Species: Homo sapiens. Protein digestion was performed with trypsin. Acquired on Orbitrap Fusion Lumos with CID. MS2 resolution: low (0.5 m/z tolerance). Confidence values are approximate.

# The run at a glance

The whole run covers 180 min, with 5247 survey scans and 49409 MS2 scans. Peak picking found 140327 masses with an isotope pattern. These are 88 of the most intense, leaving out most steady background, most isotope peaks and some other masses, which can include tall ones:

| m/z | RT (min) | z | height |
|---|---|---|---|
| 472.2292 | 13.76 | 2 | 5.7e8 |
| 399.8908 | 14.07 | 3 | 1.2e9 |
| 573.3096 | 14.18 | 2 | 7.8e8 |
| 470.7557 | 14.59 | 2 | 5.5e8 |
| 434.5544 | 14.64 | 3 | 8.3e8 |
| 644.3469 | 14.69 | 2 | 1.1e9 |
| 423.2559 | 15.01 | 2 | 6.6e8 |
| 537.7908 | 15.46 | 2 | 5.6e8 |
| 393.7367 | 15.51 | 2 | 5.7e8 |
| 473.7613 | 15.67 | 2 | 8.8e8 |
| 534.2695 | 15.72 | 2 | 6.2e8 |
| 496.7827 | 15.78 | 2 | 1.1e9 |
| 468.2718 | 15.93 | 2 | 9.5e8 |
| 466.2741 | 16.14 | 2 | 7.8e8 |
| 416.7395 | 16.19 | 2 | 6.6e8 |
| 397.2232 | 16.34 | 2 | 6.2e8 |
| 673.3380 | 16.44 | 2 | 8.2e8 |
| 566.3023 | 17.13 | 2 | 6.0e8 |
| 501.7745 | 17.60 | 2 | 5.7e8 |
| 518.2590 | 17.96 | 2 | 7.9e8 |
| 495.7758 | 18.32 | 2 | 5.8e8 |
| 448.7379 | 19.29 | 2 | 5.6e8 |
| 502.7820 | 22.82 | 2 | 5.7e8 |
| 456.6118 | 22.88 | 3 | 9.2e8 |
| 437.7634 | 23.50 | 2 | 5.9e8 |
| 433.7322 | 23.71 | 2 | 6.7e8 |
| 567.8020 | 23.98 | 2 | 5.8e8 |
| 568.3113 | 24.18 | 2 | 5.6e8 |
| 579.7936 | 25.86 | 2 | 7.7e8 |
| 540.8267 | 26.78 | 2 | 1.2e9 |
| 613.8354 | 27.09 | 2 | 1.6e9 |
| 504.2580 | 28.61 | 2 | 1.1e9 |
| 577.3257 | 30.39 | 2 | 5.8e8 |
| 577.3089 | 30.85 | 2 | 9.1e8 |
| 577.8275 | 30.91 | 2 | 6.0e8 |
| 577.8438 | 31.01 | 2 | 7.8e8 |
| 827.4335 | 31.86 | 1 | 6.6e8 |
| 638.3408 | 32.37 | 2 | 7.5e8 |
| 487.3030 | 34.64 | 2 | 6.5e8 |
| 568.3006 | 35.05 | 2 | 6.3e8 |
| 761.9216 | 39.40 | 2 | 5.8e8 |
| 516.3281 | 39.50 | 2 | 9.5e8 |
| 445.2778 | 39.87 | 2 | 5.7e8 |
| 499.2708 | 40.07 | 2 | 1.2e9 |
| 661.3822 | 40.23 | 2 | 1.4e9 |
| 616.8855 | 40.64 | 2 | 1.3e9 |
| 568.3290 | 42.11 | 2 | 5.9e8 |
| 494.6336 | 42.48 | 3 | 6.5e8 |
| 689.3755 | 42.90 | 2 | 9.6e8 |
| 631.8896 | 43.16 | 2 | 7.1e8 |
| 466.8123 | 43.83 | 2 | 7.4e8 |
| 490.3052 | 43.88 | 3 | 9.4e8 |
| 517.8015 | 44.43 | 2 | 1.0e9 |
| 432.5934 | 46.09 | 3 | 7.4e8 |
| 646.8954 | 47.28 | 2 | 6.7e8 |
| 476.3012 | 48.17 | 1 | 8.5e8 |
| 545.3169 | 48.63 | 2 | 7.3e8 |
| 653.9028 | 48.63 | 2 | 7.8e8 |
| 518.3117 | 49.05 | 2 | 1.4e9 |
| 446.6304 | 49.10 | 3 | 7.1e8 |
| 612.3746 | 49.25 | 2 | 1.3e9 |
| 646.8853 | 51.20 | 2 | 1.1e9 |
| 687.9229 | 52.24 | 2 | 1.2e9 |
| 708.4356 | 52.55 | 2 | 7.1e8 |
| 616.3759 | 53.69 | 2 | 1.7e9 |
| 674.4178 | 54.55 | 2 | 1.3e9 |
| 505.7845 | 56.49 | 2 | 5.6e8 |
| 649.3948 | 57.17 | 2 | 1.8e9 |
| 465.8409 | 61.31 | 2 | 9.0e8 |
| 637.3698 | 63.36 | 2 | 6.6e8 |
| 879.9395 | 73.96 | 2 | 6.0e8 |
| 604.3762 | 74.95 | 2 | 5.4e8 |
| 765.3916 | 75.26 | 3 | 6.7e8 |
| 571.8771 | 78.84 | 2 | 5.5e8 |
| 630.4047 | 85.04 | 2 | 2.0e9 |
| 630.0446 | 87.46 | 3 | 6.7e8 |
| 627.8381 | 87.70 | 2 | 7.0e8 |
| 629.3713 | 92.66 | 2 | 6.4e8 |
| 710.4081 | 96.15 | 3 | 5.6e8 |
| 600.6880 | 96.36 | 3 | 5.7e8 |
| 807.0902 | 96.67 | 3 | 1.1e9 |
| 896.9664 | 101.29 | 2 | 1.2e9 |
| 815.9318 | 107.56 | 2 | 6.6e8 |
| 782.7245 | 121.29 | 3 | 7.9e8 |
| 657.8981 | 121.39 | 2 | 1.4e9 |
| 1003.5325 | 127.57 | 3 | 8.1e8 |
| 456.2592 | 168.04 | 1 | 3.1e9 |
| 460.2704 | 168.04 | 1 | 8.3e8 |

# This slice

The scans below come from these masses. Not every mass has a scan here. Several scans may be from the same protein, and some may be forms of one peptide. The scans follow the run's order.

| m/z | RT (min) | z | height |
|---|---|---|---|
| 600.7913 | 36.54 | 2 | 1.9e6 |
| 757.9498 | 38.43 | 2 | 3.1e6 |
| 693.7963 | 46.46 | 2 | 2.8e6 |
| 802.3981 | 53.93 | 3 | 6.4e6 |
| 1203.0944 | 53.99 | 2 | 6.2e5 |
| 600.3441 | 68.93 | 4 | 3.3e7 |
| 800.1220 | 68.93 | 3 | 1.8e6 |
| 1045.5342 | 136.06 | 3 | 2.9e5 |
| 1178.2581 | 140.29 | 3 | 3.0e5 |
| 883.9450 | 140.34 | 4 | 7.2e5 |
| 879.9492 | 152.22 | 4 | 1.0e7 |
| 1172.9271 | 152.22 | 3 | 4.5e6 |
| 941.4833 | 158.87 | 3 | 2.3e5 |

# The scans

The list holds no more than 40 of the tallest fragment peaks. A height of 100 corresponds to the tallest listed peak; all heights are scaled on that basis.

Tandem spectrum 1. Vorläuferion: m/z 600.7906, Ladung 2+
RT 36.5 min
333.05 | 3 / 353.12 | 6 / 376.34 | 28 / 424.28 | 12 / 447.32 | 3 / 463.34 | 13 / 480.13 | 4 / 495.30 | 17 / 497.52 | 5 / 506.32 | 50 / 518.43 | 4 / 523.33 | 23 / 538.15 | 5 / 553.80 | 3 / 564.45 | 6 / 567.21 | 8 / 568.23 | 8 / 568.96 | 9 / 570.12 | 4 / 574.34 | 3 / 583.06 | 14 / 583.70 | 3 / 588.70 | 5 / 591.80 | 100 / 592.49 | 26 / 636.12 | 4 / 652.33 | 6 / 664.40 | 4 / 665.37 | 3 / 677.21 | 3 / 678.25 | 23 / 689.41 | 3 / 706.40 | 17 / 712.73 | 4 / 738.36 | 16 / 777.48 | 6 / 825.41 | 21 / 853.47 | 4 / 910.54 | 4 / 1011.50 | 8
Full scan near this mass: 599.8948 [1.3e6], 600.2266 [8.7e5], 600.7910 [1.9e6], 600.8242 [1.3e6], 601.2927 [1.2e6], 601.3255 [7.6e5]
Ions assigned: y1 at 376.34 | y2 at 523.33 | y3 at 652.33 | y5 at 853.47 | y6 at 910.54 | y7 at 1011.50 | y7(2+) at 506.32 | b6 at 678.25 | b7 at 825.41 | prec-18(2+) at 591.80
Sequence: (ac)-M(ox)TGSNEFK(tmt) (prob. 99%)
Protein: Mitotic checkpoint protein BUB3 (BUB3, O43684)

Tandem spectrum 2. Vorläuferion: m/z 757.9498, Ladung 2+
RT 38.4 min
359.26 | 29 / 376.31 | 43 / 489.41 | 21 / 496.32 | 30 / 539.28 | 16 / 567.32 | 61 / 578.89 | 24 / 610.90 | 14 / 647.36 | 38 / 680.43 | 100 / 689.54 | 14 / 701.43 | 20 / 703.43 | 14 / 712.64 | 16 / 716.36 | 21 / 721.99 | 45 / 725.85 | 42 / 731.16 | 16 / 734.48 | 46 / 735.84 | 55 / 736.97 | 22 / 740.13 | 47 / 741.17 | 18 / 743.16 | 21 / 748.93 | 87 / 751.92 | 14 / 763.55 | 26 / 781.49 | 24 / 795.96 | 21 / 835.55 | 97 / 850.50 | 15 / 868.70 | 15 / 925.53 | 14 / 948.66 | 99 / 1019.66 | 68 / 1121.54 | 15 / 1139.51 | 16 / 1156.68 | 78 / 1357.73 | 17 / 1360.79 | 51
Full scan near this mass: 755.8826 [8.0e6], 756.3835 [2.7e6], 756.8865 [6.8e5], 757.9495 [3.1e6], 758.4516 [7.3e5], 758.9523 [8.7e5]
Ions assigned: y1 at 376.31 | y2 at 489.41 | y4 at 647.36 | y5 at 734.48 | y6 at 835.55 | y7 at 948.66 | y8 at 1019.66 | y9 at 1156.68 | y9(2+) at 578.89 | b1 at 359.26 | b2 at 496.32 | b3 at 567.32 | b4 at 680.43 | b5 at 781.49 | b7 at 925.53 | b5-18 at 763.55 | b6-18 at 850.50 | a3 at 539.28 | prec-18(2+) at 748.93
Sequence: (tmt)-EHALTSGTIK(tmt) (prob. 99%)
Protein: Elongin-C (ELOC, Q15369)

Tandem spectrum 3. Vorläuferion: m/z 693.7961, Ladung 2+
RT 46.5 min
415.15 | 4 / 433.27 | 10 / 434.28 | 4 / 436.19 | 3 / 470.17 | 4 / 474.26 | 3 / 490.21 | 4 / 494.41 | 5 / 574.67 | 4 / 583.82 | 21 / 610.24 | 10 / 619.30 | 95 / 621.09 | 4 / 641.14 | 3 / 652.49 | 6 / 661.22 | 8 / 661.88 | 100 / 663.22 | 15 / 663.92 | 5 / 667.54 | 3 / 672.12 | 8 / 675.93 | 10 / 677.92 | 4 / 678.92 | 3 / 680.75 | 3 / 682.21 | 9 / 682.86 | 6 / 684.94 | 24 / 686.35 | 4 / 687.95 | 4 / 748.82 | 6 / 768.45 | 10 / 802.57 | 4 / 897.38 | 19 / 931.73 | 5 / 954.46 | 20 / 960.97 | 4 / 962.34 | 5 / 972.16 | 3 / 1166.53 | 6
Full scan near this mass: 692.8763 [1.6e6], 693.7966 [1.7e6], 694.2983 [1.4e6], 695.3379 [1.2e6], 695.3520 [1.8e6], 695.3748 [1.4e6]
Ions assigned: y4 at 433.27 | y5 at 490.21 | y6 at 619.30 | b2 at 494.41 | b5 at 768.45 | b6 at 897.38 | b7 at 954.46 | b9 at 1166.53 | y4-18 at 415.15 | prec-18(2+) at 684.94
Sequence: (tmt)-TYGGC(cam)EGPDAM (prob. 99%)
Protein: Elongin-C (ELOC, Q15369)

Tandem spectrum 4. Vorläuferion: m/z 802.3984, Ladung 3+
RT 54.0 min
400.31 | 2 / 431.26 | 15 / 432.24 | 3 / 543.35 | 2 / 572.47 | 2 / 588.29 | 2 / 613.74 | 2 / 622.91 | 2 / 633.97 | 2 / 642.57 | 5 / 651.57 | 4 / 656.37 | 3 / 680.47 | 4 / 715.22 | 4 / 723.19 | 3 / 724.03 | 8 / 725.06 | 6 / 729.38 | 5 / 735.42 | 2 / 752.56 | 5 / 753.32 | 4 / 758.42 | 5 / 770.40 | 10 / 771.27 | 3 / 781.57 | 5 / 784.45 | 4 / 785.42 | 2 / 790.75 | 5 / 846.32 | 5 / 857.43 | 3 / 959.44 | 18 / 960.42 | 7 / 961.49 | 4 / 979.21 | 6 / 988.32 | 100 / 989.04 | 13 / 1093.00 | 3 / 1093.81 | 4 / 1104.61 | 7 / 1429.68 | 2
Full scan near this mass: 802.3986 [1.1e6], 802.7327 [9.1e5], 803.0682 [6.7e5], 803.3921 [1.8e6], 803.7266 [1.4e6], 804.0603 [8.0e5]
Ions assigned: y4 at 431.26 | y9 at 1104.61 | y10(2+) at 588.29 | y13(2+) at 724.03 | b6 at 846.32 | b7 at 959.44 | b11(2+) at 651.57 | b16(2+) at 988.32 | b18(2+) at 1093.00 | y5-18 at 770.40 | y11-18(2+) at 622.91 | y13-17 at 1429.68 | y4 iso1 at 432.24 | y5-18 iso1 at 771.27
Sequence: (tmt)-ENGSDNLPSSAGSGDK(tmt)PLSD (prob. 90%)
Protein: Tumor protein D54 (TPD52L2, O43399)

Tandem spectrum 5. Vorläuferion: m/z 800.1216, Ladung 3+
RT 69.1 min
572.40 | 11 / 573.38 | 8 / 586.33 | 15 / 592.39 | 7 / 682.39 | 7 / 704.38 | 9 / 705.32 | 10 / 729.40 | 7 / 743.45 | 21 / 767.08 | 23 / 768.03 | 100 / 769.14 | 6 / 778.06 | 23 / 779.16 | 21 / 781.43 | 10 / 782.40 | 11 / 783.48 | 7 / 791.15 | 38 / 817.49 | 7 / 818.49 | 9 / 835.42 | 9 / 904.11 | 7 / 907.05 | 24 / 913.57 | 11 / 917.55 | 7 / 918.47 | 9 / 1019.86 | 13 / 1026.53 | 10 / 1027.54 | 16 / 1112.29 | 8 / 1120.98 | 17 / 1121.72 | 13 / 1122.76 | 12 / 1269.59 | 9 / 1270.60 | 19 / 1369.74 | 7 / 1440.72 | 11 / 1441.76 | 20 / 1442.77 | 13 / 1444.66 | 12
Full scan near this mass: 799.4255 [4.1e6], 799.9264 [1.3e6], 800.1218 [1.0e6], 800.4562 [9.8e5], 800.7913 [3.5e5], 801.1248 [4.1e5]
Ions assigned: y3 at 592.39 | y4 at 729.40 | y6 at 913.57 | y12(2+) at 907.05 | b3 at 586.33 | b9(2+) at 743.45 | b11(2+) at 835.42 | b12(2+) at 904.11 | b4-17 at 682.39
Sequence: (tmt)-LQDLQGEK(tmt)DALHSEK(tmt) (prob. 90%)
Protein: Protein diaphanous homolog 1 (DIAPH1, O60610)

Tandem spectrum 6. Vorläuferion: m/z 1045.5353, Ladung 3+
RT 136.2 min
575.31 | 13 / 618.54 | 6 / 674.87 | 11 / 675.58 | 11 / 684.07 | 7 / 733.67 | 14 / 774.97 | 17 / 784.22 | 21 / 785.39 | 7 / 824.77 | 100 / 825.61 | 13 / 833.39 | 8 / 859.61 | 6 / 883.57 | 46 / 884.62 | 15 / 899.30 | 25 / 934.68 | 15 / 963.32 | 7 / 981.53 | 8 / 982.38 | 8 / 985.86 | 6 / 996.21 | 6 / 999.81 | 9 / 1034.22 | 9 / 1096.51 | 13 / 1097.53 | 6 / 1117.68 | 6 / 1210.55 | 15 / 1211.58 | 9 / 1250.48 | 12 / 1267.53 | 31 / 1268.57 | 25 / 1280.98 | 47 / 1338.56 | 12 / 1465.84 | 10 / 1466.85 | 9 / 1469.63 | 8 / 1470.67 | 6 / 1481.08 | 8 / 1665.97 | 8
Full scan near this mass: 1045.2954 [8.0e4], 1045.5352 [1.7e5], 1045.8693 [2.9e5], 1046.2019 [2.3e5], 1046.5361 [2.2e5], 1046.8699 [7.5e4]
Ions assigned: y5 at 575.31 | y8 at 981.53 | y9 at 1096.51 | y10 at 1210.55 | y11 at 1267.53 | y12 at 1338.56 | y13 at 1469.63 | b7 at 883.57 | b12(2+) at 684.07 | b13 at 1465.84 | b13(2+) at 733.67 | b14(2+) at 784.22 | b15 at 1665.97 | b15(2+) at 833.39 | b16(2+) at 899.30 | b17(2+) at 934.68 | b23(2+) at 1280.98 | b27(2+) at 1481.08 | y11-17 at 1250.48 | y21-18(2+) at 1117.68 | b14-18(2+) at 774.97 | b15-18(2+) at 824.77 | b7 iso1 at 884.62 | y9 iso1 at 1097.53 | y10 iso1 at 1211.58 | y11 iso1 at 1268.57 | b13 iso1 at 1466.85 | y13 iso1 at 1470.67
Sequence: (tmt)-VVALGDVPDGTLVTVMAGNDENYSAELR (prob. 80%); or (tmt)-VVALGEVPDGTVVTVMAGNDENYSAELR (prob. 5%)
More than one sequence is compatible with the scan.
Protein: Runt-related transcription factor 1 (RUNX1, Q01196), if the peptide is right

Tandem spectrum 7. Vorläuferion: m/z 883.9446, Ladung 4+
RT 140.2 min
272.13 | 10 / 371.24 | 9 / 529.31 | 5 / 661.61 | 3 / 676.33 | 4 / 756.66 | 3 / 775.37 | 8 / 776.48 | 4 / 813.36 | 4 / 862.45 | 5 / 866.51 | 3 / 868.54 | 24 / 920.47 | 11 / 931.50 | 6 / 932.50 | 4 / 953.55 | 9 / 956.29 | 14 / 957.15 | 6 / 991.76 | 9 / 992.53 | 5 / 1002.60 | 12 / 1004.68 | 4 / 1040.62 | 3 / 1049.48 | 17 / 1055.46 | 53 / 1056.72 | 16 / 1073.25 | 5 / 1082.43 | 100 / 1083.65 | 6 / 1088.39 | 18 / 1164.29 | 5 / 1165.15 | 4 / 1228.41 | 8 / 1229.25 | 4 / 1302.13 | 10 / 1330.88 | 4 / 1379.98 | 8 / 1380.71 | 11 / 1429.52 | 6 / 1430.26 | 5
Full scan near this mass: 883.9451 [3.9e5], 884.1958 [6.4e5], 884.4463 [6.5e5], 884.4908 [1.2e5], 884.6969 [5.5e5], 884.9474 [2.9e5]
Ions assigned: y2 at 272.13 | y3 at 371.24 | y5 at 529.31 | y6 at 676.33 | y7 at 775.37 | y9 at 931.50 | y16(2+) at 868.54 | b12(2+) at 956.29 | b16(2+) at 1164.29 | b18(2+) at 1302.13 | b13(2+) or y24(3+) at 991.76 | y9 iso1 at 932.50
Sequence: (tmt)-MLSELK(tmt)DEYDDLAESEQFGVVM(ox)GTVPR (prob. 90%)
Protein: Protein diaphanous homolog 1 (DIAPH1, O60610)

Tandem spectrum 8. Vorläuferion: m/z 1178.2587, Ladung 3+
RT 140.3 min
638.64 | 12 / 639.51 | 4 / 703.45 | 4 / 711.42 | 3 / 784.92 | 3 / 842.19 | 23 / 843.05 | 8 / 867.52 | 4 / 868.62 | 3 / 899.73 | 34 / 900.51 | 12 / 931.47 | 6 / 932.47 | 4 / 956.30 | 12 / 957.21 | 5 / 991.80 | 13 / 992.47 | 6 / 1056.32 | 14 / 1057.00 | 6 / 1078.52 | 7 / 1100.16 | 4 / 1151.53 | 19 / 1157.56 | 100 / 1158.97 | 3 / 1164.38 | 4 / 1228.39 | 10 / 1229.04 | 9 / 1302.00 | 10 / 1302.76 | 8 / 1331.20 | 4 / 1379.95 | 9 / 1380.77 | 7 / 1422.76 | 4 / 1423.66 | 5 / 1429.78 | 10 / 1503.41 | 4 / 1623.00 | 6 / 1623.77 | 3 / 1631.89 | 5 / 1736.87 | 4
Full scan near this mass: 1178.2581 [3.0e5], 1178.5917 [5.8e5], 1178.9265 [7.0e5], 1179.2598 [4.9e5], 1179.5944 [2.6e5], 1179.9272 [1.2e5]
The same neutral mass as scan 7, in a different charge state and at about the same time. The peaks in common include that scan's b12(2+), b16(2+), b18(2+) and y9.
Ions assigned: y9 at 931.47 | y10 at 1078.52 | y13 at 1422.76 | b7(2+) at 638.64 | b10(2+) at 842.19 | b11(2+) at 899.73 | b12(2+) at 956.30 | b16(2+) at 1164.38 | b17(2+) at 1228.39 | b18(2+) at 1302.00 | b20(2+) at 1379.95 | b13(2+) or y24(3+) at 991.80 | y9 iso1 at 932.47
Sequence: (tmt)-MLSELK(tmt)DEYDDLAESEQFGVVM(ox)GTVPR (prob. 90%)
Protein: Protein diaphanous homolog 1 (DIAPH1, O60610)

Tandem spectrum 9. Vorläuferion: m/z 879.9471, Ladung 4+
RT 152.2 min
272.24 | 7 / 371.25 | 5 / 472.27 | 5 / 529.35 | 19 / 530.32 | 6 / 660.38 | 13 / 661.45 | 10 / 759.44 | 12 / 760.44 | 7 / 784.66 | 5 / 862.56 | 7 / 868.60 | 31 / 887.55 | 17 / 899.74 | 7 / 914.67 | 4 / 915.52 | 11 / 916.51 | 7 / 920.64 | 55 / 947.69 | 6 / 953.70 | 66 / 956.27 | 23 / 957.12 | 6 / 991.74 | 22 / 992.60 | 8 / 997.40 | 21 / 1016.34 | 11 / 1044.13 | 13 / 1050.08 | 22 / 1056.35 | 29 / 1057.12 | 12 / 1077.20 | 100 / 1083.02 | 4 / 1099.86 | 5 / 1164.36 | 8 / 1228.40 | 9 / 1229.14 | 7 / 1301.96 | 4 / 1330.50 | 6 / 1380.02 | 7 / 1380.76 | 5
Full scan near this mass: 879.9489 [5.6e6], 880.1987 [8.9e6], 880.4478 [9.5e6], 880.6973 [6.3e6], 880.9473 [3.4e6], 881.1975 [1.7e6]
Relative to scan 7, the neutral mass is about 15.99 Da lighter. Shared peaks include that scan's b12(2+), b16(2+), b18(2+), y2, y3 and y5. Shifted by that mass: that scan's y6 to 660.38, y7 to 759.44, y9 to 915.52.
Ions assigned: y2 at 272.24 | y3 at 371.25 | y4 at 472.27 | y5 at 529.35 | y6 at 660.38 | y7 at 759.44 | y9 at 915.52 | b9(2+) at 784.66 | b12(2+) at 956.27 | b13(2+) at 991.74 | b14(2+) at 1056.35 | b15(2+) at 1099.86 | b16(2+) at 1164.36 | b17(2+) at 1228.40 | b18(2+) at 1301.96 | b19(2+) at 1330.50 | b20(2+) at 1380.02 | y5 iso1 at 530.32 | y7 iso1 at 760.44 | y9 iso1 at 916.51
Sequence: (tmt)-MLSELK(tmt)DEYDDLAESEQFGVVMGTVPR (prob. 99%)
Protein: Protein diaphanous homolog 1 (DIAPH1, O60610)

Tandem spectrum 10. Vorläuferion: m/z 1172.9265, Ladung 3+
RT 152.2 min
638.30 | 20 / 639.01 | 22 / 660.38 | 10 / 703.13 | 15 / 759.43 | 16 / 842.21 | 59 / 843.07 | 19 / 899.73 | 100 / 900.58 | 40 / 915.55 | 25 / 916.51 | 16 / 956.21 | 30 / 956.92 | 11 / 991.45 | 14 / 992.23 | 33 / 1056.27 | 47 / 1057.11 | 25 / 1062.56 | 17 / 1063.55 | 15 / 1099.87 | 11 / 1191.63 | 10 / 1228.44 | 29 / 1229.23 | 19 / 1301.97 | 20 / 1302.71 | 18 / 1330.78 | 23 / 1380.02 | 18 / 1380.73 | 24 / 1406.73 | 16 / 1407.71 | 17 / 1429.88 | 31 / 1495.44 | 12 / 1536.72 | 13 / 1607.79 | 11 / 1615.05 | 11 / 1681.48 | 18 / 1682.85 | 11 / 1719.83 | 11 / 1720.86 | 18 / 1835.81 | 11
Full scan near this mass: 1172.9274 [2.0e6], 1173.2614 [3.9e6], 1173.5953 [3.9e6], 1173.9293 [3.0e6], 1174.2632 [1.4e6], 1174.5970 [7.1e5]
Same neutral mass as scan 9, at another charge and at about the same time. Shared peaks include that scan's b14(2+), b15(2+), b17(2+), b18(2+), b20(2+), y6, y7 and y9.
Ions assigned: y6 at 660.38 | y7 at 759.43 | y9 at 915.55 | y10 at 1062.56 | y13 at 1406.73 | y16 at 1719.83 | b7(2+) at 638.30 | b8(2+) at 703.13 | b10 at 1682.85 | b10(2+) at 842.21 | b11(2+) at 899.73 | b12(2+) at 956.21 | b13(2+) at 991.45 | b14(2+) at 1056.27 | b15(2+) at 1099.87 | b17(2+) at 1228.44 | b18(2+) at 1301.97 | b20(2+) at 1380.02 | y12-17 at 1302.71 | y9 iso1 at 916.51 | y10 iso1 at 1063.55 | y13 iso1 at 1407.71
Sequence: (tmt)-MLSELK(tmt)DEYDDLAESEQFGVVMGTVPR (prob. 90%)
Protein: Protein diaphanous homolog 1 (DIAPH1, O60610)

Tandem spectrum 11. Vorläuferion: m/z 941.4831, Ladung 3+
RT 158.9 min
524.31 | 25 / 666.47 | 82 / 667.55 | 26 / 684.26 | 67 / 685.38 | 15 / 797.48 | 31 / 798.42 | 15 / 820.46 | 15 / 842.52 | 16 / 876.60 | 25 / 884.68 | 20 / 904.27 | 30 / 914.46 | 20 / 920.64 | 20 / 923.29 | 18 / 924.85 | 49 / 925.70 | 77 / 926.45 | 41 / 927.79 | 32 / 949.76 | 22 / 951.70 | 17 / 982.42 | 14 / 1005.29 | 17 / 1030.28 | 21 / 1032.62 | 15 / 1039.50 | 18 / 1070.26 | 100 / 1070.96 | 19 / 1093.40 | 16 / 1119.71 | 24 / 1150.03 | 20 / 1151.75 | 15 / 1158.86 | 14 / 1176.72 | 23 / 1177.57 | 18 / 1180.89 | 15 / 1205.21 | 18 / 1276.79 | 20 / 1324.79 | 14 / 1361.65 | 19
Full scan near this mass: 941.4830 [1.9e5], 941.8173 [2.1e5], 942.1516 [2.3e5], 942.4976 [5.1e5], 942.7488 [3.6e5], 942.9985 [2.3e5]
Ions assigned: y4 at 524.31 | y5 at 684.26 | y6 at 797.48 | y7 at 925.70 | y17(2+) at 1030.28 | b4 at 666.47 | b7 at 951.70 | b15(2+) at 949.76 | b17(2+) at 1070.26 | b18(2+) at 1150.03 | b21(2+) at 1324.79 | b4 iso1 at 667.55 | y5 iso1 at 685.38 | y6 iso1 at 798.42
Sequence: (tmt)-IPLIPSTPEEMSEMLQLC(cam)SYVR (prob. 90%)
Protein: Monoacylglycerol lipase ABHD6 (ABHD6, Q9BV23)

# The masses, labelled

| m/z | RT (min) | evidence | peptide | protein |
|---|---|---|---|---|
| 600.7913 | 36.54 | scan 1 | (ac)-M(ox)TGSNEFK(tmt) | BUB3 |
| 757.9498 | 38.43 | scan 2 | (tmt)-EHALTSGTIK(tmt) | ELOC |
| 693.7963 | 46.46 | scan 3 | (tmt)-TYGGC(cam)EGPDAM | ELOC |
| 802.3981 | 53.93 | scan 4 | (tmt)-ENGSDNLPSSAGSGDK(tmt)PLSD | TPD52L2 |
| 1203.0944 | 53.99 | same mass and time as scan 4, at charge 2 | (tmt)-ENGSDNLPSSAGSGDK(tmt)PLSD | TPD52L2 |
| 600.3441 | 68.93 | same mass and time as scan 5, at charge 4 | (tmt)-LQDLQGEK(tmt)DALHSEK(tmt) | DIAPH1 |
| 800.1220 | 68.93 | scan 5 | (tmt)-LQDLQGEK(tmt)DALHSEK(tmt) | DIAPH1 |
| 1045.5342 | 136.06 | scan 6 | (tmt)-VVALGDVPDGTLVTVMAGNDENYSAELR (uncertain) | RUNX1, if the peptide is right |
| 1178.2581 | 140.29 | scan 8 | (tmt)-MLSELK(tmt)DEYDDLAESEQFGVVM(ox)GTVPR | DIAPH1 |
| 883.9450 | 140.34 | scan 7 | (tmt)-MLSELK(tmt)DEYDDLAESEQFGVVM(ox)GTVPR | DIAPH1 |
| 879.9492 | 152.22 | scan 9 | (tmt)-MLSELK(tmt)DEYDDLAESEQFGVVMGTVPR | DIAPH1 |
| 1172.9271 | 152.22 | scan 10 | (tmt)-MLSELK(tmt)DEYDDLAESEQFGVVMGTVPR | DIAPH1 |
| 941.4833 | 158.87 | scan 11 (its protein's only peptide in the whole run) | (tmt)-IPLIPSTPEEMSEMLQLC(cam)SYVR | ABHD6 (rests on one peptide) |

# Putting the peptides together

- Scans 2 and 3: 2 peptides of Elongin-C (ELOC, Q15369). These scans cover residues 7-17 and 34-43 of its 112 residues.
- Scans 5, 7, 8, 9 and 10: 2 peptides of Protein diaphanous homolog 1 (DIAPH1, O60610). These scans cover residues 513-527 and 906-932 of its 1272 residues.